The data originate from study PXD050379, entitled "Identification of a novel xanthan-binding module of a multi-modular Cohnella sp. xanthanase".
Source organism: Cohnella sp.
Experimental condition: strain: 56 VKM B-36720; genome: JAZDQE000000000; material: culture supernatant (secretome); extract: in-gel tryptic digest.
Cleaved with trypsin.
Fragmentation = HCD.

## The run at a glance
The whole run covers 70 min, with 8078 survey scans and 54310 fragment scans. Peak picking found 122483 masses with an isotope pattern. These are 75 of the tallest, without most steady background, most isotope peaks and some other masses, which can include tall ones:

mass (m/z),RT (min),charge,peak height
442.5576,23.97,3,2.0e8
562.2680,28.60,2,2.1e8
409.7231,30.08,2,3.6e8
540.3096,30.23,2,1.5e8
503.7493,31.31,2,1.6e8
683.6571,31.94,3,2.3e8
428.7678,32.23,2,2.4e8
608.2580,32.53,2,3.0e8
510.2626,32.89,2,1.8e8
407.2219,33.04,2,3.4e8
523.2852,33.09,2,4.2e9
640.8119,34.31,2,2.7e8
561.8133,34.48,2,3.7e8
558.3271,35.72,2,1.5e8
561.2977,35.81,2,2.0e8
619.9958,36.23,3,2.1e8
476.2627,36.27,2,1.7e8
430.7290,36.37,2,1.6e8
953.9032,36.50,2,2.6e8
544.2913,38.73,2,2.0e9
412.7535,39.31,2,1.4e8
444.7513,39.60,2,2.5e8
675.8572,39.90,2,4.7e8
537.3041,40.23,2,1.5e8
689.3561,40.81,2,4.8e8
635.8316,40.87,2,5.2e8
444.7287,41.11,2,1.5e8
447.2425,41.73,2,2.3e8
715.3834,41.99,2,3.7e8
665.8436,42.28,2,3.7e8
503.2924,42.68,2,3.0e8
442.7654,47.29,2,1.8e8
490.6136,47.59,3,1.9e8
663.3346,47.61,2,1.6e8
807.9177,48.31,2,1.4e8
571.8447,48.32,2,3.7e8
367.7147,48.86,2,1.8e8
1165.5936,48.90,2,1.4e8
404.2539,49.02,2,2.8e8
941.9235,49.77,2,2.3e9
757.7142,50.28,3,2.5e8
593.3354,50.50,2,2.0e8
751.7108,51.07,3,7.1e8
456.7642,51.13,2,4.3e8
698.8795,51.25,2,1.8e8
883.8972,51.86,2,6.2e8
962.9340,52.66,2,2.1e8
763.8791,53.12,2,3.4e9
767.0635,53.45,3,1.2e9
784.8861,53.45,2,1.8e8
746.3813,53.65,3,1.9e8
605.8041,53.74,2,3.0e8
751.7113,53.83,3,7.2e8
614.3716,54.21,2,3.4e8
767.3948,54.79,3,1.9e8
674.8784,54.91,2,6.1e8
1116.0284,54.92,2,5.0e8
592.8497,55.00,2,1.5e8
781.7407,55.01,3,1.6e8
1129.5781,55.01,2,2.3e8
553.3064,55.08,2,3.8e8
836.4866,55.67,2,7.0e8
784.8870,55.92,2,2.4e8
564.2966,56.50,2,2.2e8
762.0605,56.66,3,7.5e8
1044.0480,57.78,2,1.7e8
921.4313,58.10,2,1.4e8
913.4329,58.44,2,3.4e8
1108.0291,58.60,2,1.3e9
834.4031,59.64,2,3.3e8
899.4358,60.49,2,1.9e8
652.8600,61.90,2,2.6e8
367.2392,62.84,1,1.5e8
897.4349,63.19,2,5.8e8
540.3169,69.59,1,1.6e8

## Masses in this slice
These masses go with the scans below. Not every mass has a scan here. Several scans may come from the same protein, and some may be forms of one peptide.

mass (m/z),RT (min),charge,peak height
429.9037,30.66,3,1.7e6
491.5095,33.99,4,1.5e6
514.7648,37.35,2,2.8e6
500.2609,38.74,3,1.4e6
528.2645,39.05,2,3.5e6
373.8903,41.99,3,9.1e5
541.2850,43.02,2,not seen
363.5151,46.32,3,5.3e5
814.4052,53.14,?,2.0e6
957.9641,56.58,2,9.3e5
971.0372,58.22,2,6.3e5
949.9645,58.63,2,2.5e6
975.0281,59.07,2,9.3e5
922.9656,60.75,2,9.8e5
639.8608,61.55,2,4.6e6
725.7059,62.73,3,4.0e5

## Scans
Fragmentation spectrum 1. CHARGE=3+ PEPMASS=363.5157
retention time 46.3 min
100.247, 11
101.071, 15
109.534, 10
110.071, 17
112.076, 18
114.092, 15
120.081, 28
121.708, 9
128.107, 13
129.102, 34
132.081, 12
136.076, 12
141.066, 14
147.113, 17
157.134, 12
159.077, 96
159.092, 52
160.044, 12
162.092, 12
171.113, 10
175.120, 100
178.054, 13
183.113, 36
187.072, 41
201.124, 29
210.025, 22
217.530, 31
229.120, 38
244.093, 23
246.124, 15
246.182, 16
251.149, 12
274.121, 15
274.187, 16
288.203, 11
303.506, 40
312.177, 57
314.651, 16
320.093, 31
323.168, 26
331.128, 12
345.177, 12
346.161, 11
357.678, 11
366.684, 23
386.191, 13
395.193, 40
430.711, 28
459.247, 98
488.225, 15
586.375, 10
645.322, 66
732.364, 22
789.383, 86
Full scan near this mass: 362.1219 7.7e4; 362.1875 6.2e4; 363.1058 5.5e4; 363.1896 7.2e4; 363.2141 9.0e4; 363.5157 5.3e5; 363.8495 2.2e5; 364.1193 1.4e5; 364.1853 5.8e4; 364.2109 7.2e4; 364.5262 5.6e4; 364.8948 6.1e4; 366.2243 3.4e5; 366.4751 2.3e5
Rank 1: LDAGSWFHR, 99%
Source protein: Glycerophosphodiester phosphodiesterase family protein (KB449_17420, A0ABT6TIV1, Cohnella hashimotonis)
Fragment annotation: y1+ (175.120), y3+ (459.247), internal-DA-CO (159.077), y6+ (789.383), y4+ (645.322), y2+ (312.177), immonium W (159.092), internal-DA (187.072), y6++ (395.193), b2+ (229.120), a2+ (201.124), immonium F (120.081), y7++ (430.711), y4++ (323.168), y5++ (366.684), internal-DAG (244.093), y5+ (732.364), immonium H (110.071), y4-NH3++ (314.651), y8++ (488.225), internal-SW (274.121), internal-SW-CO (246.124), y6-H2O++ (386.191), internal-DAGS (331.128), y5-H2O++ (357.678)

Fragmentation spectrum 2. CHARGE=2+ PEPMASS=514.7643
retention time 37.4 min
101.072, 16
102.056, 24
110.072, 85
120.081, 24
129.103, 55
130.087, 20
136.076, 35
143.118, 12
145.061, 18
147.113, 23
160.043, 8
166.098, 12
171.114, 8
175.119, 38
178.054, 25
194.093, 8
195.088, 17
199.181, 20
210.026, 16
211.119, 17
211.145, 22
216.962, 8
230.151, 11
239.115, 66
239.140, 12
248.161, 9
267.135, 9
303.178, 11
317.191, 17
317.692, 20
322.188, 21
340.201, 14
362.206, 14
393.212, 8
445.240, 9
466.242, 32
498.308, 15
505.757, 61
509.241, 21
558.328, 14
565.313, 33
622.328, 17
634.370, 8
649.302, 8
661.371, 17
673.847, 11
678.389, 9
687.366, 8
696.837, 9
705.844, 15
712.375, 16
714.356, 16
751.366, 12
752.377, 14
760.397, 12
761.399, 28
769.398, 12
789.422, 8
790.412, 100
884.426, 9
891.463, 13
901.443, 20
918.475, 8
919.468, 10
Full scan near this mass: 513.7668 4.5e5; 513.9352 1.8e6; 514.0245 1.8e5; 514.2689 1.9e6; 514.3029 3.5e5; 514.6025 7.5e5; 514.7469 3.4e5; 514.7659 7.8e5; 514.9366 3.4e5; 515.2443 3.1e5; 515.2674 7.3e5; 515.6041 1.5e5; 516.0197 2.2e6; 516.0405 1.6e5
Rank 1: HTPEIEFR, 95%
Source protein: Ribosome-binding factor A (rbfA, A0ABT6TH49, Cohnella hashimotonis)
Fragment annotation: y6+ (790.412), immonium H (110.072), b2+ (239.115), p-H2O++ (505.757), y1+ (175.119), immonium E (102.056), immonium F (120.081), y2+ (322.188), a2+ (211.119), y7+ (891.463)

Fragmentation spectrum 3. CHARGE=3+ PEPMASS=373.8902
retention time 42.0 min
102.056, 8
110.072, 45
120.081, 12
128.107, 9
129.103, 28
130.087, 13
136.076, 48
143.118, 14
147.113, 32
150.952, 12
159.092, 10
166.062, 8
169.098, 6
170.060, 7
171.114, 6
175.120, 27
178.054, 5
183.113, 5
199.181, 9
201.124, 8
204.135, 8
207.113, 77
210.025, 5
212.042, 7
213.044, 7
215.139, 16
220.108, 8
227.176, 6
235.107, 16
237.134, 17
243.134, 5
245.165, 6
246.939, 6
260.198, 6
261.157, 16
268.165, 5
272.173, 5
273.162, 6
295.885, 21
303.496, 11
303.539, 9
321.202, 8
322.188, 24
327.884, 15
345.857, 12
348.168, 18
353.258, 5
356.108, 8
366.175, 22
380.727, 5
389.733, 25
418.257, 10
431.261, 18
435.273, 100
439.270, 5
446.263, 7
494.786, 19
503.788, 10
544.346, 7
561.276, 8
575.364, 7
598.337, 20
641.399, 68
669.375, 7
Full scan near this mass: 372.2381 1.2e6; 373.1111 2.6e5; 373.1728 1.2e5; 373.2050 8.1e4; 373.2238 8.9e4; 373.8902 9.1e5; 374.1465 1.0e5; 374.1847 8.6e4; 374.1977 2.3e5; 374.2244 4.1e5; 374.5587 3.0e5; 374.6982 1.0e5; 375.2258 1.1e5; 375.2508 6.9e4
Rank 1: IEVHPLGIGGK, 99%
Source protein: L-arabinose isomerase (araA, A0A3D9KSL4, Cohnella phaseoli)
Fragment annotation: y7+ (641.399), immonium H (110.072), y1+ (147.113), y1-H2O+ (129.103), y8++ (389.733), internal-EVH (366.175), y10-H2O++ (494.786), y5+ (431.261), internal-EVH-H2O (348.168), a2+ (215.139), y3+ (261.157), y1-NH3+ (130.087), y10++ (503.788), immonium E (102.056), y2+ (204.135), y7++ (321.202), y6+ (544.346), y9++ (439.270), b2+ (243.134), internal-PLG (268.165)

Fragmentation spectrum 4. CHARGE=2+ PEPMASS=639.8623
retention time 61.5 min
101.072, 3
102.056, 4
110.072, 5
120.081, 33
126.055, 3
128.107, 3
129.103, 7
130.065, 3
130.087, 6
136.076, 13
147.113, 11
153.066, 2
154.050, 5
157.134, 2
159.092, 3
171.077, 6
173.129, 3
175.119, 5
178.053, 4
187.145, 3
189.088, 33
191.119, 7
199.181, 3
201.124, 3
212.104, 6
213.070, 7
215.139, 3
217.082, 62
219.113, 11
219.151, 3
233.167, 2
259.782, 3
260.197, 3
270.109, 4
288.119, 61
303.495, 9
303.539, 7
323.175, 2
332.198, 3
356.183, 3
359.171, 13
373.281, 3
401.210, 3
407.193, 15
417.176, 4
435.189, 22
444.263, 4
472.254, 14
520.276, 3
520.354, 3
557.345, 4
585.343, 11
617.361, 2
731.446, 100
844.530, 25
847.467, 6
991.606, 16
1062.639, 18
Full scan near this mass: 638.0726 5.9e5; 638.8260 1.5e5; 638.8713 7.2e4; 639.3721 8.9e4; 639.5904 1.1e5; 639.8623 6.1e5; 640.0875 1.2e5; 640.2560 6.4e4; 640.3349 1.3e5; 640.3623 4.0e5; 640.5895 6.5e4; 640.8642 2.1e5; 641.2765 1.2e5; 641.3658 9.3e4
Rank 1: SEAFIPNFLLK, 99%
Source protein: C-type cytochrome (KB449_11090, A0ABT6TF90, Cohnella hashimotonis)
Fragment annotation: y6+ (731.446), b2+ (217.082), b3+ (288.119), immonium F (120.081), a2+ (189.088), y7+ (844.530), b4+ (435.189), y9+ (1062.639), y8+ (991.606), a4+ (407.193), internal-FIPN (472.254), internal-PNF (359.171), internal-AF (219.113), y1+ (147.113), internal-PNFLL (585.343), internal-AF-CO (191.119), y1-H2O+ (129.103), y1-NH3+ (130.087), internal-PN (212.104), b3-H2O+ (270.109), b4-H2O+ (417.176), immonium E (102.056), y3+ (373.281), internal-AFI (332.198), y2+ (260.197), y4+ (520.354), y5-NH3+ (617.361)

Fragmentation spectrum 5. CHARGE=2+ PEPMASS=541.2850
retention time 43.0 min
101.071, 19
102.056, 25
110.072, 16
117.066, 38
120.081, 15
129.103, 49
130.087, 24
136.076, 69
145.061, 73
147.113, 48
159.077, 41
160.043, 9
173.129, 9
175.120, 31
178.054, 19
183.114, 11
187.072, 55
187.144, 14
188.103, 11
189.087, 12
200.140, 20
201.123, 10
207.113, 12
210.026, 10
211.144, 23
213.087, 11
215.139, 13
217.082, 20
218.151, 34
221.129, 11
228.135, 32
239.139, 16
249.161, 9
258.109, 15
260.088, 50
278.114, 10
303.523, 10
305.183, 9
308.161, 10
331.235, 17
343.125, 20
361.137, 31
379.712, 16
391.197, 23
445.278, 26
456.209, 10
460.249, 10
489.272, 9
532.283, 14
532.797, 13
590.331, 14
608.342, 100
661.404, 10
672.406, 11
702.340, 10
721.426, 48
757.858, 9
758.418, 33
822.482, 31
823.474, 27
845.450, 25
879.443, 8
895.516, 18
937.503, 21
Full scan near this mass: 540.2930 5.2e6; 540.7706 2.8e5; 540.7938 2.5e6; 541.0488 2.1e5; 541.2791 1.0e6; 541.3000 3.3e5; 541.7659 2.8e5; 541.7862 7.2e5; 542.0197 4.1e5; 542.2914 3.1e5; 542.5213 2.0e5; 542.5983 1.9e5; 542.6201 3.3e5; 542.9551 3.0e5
Rank 1: SGDTLYNLAK, 99%
Source protein: LysM peptidoglycan-binding domain-containing protein (KB449_07880, A0ABT6TDI8, Cohnella hashimotonis)
Fragment annotation: y5+ (608.342), b2+ (145.061), immonium Y (136.076), b3+ (260.088), y1-H2O+ (129.103), y1+ (147.113), y6+ (721.426), a2+ (117.066), y2+ (218.151), internal-NL (228.135), y7+ (822.482), b4+ (361.137), y4+ (445.278), y1-NH3+ (130.087), internal-LYN (391.197), y8+ (937.503), b4-H2O+ (343.125), internal-DT (217.082), y2-H2O+ (200.140), y3+ (331.235), internal-TL-CO (187.144), internal-TL (215.139), internal-DT-CO (189.087), internal-YN (278.114), y2-NH3+ (201.123), y8-H2O++ (460.249), b5-H2O+ (456.209)

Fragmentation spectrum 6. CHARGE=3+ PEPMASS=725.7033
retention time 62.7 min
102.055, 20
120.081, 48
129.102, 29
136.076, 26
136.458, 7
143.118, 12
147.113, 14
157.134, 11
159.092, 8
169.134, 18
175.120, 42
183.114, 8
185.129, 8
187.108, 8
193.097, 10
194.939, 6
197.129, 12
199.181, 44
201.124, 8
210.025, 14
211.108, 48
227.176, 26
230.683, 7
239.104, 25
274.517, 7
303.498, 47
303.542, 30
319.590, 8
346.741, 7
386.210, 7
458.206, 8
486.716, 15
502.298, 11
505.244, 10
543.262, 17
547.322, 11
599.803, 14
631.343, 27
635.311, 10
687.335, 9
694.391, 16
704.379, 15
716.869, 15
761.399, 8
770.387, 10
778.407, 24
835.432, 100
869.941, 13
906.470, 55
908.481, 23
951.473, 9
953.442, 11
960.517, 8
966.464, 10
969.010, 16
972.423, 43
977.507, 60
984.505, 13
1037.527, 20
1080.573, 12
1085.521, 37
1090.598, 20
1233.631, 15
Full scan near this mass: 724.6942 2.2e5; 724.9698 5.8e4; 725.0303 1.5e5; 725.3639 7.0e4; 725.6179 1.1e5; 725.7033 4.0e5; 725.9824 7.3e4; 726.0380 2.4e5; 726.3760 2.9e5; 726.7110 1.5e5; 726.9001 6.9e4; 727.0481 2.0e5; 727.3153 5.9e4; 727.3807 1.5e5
Rank 1: NKEEDVEAGLLAAGFEIVDR, 99%
Source protein: Ribosomal protein L11 methyltransferase (prmA, A0ABT6TIH8, Cohnella hashimotonis)
Fragment annotation: y7+ (835.432), y9+ (977.507), y8+ (906.470), immonium F (120.081), internal-LL-CO (199.181), b9+ (972.423), y1+ (175.120), b10+ (1085.521), y5+ (631.343), internal-LL (227.176), y6+ (778.407), immonium E (102.055), y10+ (1090.598), b10++ (543.262), b9++ (486.716), b11++ (599.803), y4+ (502.298), internal-LA-CO (157.134), b12++ (635.311), b8++ (458.206), internal-LA (185.129)

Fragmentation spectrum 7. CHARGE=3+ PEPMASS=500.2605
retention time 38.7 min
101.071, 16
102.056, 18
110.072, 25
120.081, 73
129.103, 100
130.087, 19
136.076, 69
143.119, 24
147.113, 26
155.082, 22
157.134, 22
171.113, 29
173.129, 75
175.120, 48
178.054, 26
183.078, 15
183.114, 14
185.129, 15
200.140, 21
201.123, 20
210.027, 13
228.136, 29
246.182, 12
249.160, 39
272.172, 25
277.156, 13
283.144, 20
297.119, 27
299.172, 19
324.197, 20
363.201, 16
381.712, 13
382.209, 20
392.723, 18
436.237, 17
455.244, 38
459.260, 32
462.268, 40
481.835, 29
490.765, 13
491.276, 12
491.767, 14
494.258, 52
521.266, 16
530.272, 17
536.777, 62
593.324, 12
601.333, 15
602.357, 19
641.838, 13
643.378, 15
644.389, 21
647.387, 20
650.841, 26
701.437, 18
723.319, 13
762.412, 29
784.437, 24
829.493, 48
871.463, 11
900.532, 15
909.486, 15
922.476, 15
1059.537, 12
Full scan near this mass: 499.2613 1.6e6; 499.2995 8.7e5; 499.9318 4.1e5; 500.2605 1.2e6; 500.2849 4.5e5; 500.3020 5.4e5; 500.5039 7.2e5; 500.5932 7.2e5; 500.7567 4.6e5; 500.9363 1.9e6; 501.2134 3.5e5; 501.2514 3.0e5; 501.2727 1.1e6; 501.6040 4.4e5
Rank 1: QANIYFDGKVTSR, 99%
Source protein: Pyrimidine/purine nucleoside phosphorylase (ppnP, A0ABT6TK63, Cohnella hashimotonis)
Fragment annotation: immonium F (120.081), immonium Y (136.076), y9++ (536.777), p-H2O+++ (494.258), y1+ (175.120), y4+ (462.268), y8++ (455.244), y7+ (762.412), b3-NH3+ (297.119), y6+ (647.387), y6++ (324.197), internal-ANI (299.172), a1+ (101.071), y3+ (363.201), y8+ (909.486), b2-NH3+ (183.078), y7++ (381.712), y10++ (593.324)

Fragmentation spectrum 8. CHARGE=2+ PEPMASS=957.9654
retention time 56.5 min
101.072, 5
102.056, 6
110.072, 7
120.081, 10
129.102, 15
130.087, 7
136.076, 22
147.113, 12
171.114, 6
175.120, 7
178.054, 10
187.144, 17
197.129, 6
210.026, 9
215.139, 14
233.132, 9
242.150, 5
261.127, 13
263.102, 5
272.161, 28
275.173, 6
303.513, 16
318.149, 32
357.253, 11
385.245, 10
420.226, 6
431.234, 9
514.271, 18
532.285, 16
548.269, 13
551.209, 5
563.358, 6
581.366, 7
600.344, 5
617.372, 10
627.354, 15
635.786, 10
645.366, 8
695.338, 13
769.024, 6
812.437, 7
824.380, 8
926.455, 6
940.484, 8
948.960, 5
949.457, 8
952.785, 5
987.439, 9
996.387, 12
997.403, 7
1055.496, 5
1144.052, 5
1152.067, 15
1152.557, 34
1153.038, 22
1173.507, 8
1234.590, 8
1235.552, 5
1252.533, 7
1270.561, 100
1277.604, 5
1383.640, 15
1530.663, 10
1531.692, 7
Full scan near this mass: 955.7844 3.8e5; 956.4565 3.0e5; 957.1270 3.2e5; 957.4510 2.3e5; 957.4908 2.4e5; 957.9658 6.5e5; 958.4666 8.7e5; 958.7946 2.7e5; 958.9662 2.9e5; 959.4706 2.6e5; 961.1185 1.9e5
Rank 1: TLGIM[Oxidation]LPGEYEFGTDQK, 99%
Source protein: Pyrimidine/purine nucleoside phosphorylase (ppnP, A0ABT6TK63, Cohnella hashimotonis)
Fragment annotation: y11+ (1270.561), internal-GIM[Oxidation] (318.149), b3+ (272.161), immonium Y (136.076), b5-H2O+ (514.271), a2+ (187.144), b5+ (532.285), y12+ (1383.640), b6-H2O+ (627.354), y1-H2O+ (129.102), b2+ (215.139), internal-IM[Oxidation] (261.127), y6+ (695.338), y5+ (548.269), y1+ (147.113), a4+ (357.253), immonium F (120.081), a6+ (617.372), y11++ (635.786), b4+ (385.245), internal-IM[Oxidation]-CO (233.132), internal-LGIM[Oxidation] (431.234), y8+ (987.439), y10+ (1173.507), y7+ (824.380), p-NH3++ (949.457), b6+ (645.366), y1-NH3+ (130.087), b6-CH4SO+ (581.366), internal-LG (171.114), y2+ (275.173), immonium E (102.056), b2-H2O+ (197.129), immonium Q (101.072), p-H2O++ (948.960)

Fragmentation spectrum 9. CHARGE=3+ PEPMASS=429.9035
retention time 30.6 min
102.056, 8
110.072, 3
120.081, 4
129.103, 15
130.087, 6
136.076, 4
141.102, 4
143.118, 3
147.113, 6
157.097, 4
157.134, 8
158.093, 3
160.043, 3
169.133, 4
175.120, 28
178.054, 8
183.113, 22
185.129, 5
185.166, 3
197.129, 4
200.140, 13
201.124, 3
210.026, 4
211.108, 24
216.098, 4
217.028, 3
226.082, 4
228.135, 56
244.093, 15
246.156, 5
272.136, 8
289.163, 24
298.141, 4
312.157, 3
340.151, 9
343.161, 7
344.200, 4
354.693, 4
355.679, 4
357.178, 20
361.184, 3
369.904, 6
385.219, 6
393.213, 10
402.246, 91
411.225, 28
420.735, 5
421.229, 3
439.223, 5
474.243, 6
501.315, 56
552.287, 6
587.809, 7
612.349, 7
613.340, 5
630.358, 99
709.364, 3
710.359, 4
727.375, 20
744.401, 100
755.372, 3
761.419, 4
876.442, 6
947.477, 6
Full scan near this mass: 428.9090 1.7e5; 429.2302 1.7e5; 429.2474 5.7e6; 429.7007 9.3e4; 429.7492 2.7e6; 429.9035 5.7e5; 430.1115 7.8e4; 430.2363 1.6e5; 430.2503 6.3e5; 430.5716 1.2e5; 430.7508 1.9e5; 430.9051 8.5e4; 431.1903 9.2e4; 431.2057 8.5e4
Rank 1: IAGVADETEVRK, 99%
Source protein: Protein translocase subunit SecD (secD, A0ABT6TDK3, Cohnella hashimotonis)
Fragment annotation: y6-NH3+ (744.401), y1-H2O+ (129.103), a2+ (157.134), immonium E (102.056), y11++ (587.809), y8+ (947.477), y10++ (552.287), y8++ (474.243), y7+ (876.442), y1+ (147.113), y1-NH3+ (130.087), b2+ (185.129), y6+ (761.419)

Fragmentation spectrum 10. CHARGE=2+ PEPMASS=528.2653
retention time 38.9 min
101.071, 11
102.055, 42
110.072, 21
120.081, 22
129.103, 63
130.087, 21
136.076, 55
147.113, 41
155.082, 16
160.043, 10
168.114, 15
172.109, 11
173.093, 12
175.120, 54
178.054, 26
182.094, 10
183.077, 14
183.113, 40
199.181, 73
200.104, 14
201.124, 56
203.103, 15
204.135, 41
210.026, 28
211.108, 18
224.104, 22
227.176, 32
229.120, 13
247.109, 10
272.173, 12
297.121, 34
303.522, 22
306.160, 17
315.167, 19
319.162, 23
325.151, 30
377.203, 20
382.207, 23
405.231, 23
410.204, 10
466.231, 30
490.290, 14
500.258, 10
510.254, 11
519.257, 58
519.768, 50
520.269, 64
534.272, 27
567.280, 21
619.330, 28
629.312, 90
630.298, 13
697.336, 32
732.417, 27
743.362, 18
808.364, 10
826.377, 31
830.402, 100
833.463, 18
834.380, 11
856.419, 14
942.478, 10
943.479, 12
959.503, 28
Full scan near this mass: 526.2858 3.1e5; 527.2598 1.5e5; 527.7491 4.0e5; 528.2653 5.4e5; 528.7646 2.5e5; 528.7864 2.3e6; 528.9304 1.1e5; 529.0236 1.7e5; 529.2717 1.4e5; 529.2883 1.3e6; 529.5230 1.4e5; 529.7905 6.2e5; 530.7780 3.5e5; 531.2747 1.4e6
Rank 1: QANIYFDGK, 99%
Source protein: Pyrimidine/purine nucleoside phosphorylase (ppnP, A0ABT6TK63, Cohnella hashimotonis)
Fragment annotation: y1-H2O+ (129.103), p-H2O++ (519.257), immonium Y (136.076), y2+ (204.135), y1+ (147.113), b3-NH3+ (297.121), y4+ (466.231), y3+ (319.162), immonium F (120.081), y1-NH3+ (130.087), b2+ (200.104), b2-NH3+ (183.077), y7+ (856.419), b7-H2O+ (834.380), a1+ (101.071), a2+ (172.109), b4-NH3+ (410.204), b2-H2O+ (182.094)

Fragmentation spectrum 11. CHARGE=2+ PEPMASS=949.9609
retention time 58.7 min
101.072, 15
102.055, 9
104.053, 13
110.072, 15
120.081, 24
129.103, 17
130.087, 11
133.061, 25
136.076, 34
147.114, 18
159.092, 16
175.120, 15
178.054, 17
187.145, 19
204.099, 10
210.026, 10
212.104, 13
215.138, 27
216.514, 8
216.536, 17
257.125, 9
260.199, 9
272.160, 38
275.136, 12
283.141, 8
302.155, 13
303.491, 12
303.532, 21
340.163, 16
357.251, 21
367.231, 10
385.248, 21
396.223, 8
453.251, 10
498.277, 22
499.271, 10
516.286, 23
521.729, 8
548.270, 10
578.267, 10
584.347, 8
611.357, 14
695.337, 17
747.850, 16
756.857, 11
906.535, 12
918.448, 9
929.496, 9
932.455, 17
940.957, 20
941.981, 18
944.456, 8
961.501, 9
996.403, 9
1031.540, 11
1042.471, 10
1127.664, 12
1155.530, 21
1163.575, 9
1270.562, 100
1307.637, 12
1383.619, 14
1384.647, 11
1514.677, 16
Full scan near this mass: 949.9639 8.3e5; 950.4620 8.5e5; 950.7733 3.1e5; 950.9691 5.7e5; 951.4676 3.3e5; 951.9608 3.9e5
Compared with scan 8, the neutral mass is about 16.01 Da lighter. The peaks in common include that scan's b2+, b3+, b4+, y1+, y5+, y6+, y11+ and y12+. Shifted by that mass: scan 8's b5+ to 516.286.
Rank 1: TLGIMLPGEYEFGTDQK, 90%
Source protein: Pyrimidine/purine nucleoside phosphorylase (ppnP, A0ABT6TK63, Cohnella hashimotonis)
Fragment annotation: y11+ (1270.562), b3+ (272.160), immonium Y (136.076), b2+ (215.138), immonium F (120.081), b5+ (516.286), b5-H2O+ (498.277), b4+ (385.248), a4+ (357.251), p-H2O++ (940.957), a2+ (187.145), y1+ (147.114), y6+ (695.337), y1-H2O+ (129.103), y13+ (1514.677), immonium Q (101.072), y12+ (1383.619), b6-H2O+ (611.357), immonium M (104.053), internal-GIM (302.155), y1-NH3+ (130.087), b4-H2O+ (367.231), y5+ (548.270), immonium E (102.055)

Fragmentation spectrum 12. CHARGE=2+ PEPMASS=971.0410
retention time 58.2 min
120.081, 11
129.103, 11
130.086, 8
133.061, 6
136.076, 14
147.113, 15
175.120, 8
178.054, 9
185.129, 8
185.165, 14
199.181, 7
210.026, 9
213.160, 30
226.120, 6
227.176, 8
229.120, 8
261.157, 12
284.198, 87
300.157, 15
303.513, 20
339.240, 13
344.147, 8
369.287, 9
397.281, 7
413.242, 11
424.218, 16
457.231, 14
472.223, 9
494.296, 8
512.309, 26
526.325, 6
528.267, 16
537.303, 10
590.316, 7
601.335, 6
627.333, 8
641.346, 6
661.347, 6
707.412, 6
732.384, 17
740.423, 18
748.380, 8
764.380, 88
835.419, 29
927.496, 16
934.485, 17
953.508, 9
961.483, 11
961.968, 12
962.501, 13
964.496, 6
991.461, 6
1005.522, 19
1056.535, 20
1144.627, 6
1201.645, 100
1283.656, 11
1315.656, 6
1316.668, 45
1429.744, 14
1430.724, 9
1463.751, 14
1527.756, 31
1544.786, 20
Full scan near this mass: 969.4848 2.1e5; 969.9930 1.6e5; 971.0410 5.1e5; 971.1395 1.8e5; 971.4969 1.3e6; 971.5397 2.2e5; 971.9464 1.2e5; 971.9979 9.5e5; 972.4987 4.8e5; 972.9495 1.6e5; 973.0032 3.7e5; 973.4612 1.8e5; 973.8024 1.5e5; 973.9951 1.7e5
Rank 1: VLALDLDPVAVSSATENVK, 99%
Source protein: Ribosomal protein L11 methyltransferase (prmA, A0ABT6TIH8, Cohnella hashimotonis)
Fragment annotation: y12+ (1201.645), y15-NH3++ (764.380), b3+ (284.198), y13+ (1316.668), y15-NH3+ (1527.756), b2+ (213.160), y8+ (835.419), b5+ (512.309), y15+ (1544.786), y10+ (1005.522), b7+ (740.423), y9+ (934.485), internal-ALD (300.157), y1+ (147.113), internal-LDLD (457.231), a2+ (185.165), y14+ (1429.744), y1-H2O+ (129.103), internal-LALD (413.242), a4+ (369.287), y1-NH3+ (130.086), internal-LA (185.129), internal-DLD (344.147), b5-H2O+ (494.296), y7+ (748.380), internal-LD (229.120), b4+ (397.281), y5+ (590.316), y12++ (601.335), y6+ (661.347)

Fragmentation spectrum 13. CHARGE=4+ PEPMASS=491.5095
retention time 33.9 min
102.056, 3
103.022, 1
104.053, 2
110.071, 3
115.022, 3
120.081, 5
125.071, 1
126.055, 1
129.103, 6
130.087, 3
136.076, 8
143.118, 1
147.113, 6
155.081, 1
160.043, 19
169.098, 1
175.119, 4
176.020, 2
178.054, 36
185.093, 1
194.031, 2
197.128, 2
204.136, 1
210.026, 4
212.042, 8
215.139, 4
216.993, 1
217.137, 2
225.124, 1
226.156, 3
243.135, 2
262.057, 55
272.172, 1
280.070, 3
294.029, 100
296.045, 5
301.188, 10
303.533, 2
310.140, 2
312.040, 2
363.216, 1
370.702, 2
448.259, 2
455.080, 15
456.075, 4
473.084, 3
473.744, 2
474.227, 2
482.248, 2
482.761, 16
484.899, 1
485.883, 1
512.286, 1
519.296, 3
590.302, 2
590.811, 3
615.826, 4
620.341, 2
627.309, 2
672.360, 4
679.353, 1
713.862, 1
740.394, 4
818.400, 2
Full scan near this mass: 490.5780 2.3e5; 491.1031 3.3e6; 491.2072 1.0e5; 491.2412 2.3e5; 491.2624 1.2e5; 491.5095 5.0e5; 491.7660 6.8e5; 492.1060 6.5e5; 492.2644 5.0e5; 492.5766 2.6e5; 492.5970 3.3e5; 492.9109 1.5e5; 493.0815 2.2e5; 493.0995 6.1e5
Rank 1: KPHPDKPAPPDYTAFPGK, 90%
Source protein: C-type cytochrome (KB449_11090, A0ABT6TF90, Cohnella hashimotonis)
Fragment annotation: y3+ (301.188), immonium Y (136.076), y1-H2O+ (129.103), y1+ (147.113), immonium F (120.081), b11++ (590.811), y1-NH3+ (130.087), y5+ (519.296), b2+ (226.156), immonium H (110.071), y4+ (448.259), b13+++ (482.248), y6+ (620.341), b3+ (363.216), y2+ (204.136), b13-H2O++ (713.862)

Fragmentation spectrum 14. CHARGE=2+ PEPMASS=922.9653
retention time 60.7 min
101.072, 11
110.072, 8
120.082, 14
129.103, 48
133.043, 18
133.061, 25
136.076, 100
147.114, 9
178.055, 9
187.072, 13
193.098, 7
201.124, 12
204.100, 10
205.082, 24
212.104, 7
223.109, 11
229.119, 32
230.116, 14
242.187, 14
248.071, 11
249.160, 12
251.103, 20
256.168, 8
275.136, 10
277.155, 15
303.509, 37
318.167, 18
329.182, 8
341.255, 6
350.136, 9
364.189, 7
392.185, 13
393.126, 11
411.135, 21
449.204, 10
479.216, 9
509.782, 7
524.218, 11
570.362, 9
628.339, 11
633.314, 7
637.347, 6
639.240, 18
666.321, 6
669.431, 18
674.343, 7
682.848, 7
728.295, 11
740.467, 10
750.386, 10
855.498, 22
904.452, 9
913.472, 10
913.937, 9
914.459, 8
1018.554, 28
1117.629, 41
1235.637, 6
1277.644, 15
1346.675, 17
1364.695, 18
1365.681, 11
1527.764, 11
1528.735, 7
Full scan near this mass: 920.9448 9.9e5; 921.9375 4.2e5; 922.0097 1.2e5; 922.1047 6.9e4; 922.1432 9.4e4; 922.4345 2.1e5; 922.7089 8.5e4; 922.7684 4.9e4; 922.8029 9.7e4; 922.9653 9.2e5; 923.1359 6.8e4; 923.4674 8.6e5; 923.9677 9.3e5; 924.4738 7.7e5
Rank 1: LKVTQVADYVC[Carbamidomethyl]SYLDA, 99%
Source protein: Pyrimidine/purine nucleoside phosphorylase (ppnP, A0ABT6TK63, Cohnella hashimotonis)
Fragment annotation: immonium Y (136.076), b10+ (1117.629), internal-LD (229.119), b9+ (1018.554), y2+ (205.082), b8+ (855.498), internal-C[Carbamidomethyl]SY (411.135), internal-SY (251.103), y3+ (318.167), b6+ (669.431), immonium C(cam) (133.043), b12+ (1364.695), b12-H2O+ (1346.675), b11+ (1277.644), internal-YL (277.155), internal-TQ (230.116), b2+ (242.187), y2-H2O+ (187.072), internal-YLD (392.185), internal-VT (201.124), internal-YL-CO (249.160), immonium Q (101.072), internal-C[Carbamidomethyl]SYL (524.218), y6+ (728.295), b13+ (1527.764), internal-SY-CO (223.109), internal-C[Carbamidomethyl]SY-H2O (393.126), internal-C[Carbamidomethyl]S (248.071), internal-VADY (449.204), b7+ (740.467), internal-ADY (350.136), internal-SYLD (479.216), b5+ (570.362), p-NH3++ (914.459), internal-VTQ (329.182), internal-SYL (364.189), b12-NH3++ (674.343), b9++ (509.782), b12++ (682.848), internal-TQ-H2O (212.104), b3+ (341.255)

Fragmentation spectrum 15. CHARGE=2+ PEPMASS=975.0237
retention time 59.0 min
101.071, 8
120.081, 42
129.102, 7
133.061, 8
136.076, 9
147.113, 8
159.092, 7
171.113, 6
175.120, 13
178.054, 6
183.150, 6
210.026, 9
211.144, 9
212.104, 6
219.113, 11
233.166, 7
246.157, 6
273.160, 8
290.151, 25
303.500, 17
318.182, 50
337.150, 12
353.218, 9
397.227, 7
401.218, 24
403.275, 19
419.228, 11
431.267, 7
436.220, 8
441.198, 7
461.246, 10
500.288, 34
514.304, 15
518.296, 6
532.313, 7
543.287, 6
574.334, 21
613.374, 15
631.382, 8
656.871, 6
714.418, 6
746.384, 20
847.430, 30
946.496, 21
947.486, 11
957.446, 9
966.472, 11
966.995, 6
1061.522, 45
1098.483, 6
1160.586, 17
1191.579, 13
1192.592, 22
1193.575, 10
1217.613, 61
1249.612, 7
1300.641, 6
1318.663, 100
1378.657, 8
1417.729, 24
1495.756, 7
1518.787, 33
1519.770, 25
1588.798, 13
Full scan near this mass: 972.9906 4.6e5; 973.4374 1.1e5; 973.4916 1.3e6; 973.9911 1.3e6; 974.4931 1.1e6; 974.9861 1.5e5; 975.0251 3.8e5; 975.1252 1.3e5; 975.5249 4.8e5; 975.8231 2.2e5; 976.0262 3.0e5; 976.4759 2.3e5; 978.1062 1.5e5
Rank 1: IGFITVTGVDVTGDLSQAR, 99%
Source protein: Ribosome-binding factor A (rbfA, A0ABT6TH49, Cohnella hashimotonis)
Fragment annotation: y13+ (1318.663), y12+ (1217.613), b3+ (318.182), y10+ (1061.522), immonium F (120.081), y15+ (1518.787), y8+ (847.430), y14+ (1417.729), y9+ (946.496), y5+ (574.334), y7+ (746.384), a4+ (403.275), y11+ (1160.586), b5-H2O+ (514.304), b6-H2O+ (613.374), y1+ (175.120), internal-GFIT (419.228), y4+ (461.246), b6+ (631.382), immonium Q (101.071), b5+ (532.313), b4+ (431.267), y13-H2O+ (1300.641), y2+ (246.157), b7-H2O+ (714.418), b2+ (171.113)

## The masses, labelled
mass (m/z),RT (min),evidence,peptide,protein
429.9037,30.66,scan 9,IAGVADETEVRK,secD
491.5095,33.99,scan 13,KPHPDKPAPPDYTAFPGK,C-type cytochrome (A0ABT6TF90)
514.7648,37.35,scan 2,HTPEIEFR,rbfA
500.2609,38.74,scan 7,QANIYFDGKVTSR,ppnP
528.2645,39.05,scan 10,QANIYFDGK,ppnP
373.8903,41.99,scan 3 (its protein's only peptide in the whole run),IEVHPLGIGGK,araA (rests on one peptide)
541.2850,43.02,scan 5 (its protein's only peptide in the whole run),SGDTLYNLAK,LysM peptidoglycan-binding domain-containing protein (A0ABT6TDI8) (rests on one peptide)
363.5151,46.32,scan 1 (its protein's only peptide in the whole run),LDAGSWFHR,Glycerophosphodiester phosphodiesterase family protein (A0ABT6TIV1) (rests on one peptide)
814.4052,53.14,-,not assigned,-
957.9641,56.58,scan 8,TLGIM[Oxidation]LPGEYEFGTDQK,ppnP
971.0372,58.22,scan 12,VLALDLDPVAVSSATENVK,prmA
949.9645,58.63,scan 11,TLGIMLPGEYEFGTDQK,ppnP
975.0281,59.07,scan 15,IGFITVTGVDVTGDLSQAR,rbfA
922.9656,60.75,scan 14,LKVTQVADYVC[Carbamidomethyl]SYLDA,ppnP
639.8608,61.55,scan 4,SEAFIPNFLLK,C-type cytochrome (A0ABT6TF90)
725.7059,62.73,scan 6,NKEEDVEAGLLAAGFEIVDR,prmA

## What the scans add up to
- Scans 2 and 15: 2 peptides of Ribosome-binding factor A (rbfA, A0ABT6TH49, Cohnella hashimotonis). These scans cover residues 30-48 and 86-93 of its 118 residues.
- Scans 4 and 13: 2 peptides of C-type cytochrome (KB449_11090, A0ABT6TF90, Cohnella hashimotonis). These scans cover residues 22-50 of its 289 residues.
- Scans 6 and 12: 2 peptides of Ribosomal protein L11 methyltransferase (prmA, A0ABT6TIH8, Cohnella hashimotonis). These scans cover residues 200-218 and 295-314 of its 333 residues.
- Scans 7, 8, 10, 11 and 14: 4 peptides of Pyrimidine/purine nucleoside phosphorylase (ppnP, A0ABT6TK63, Cohnella hashimotonis). These scans cover residues 12-24, 35-51 and 90-105 of its 105 residues.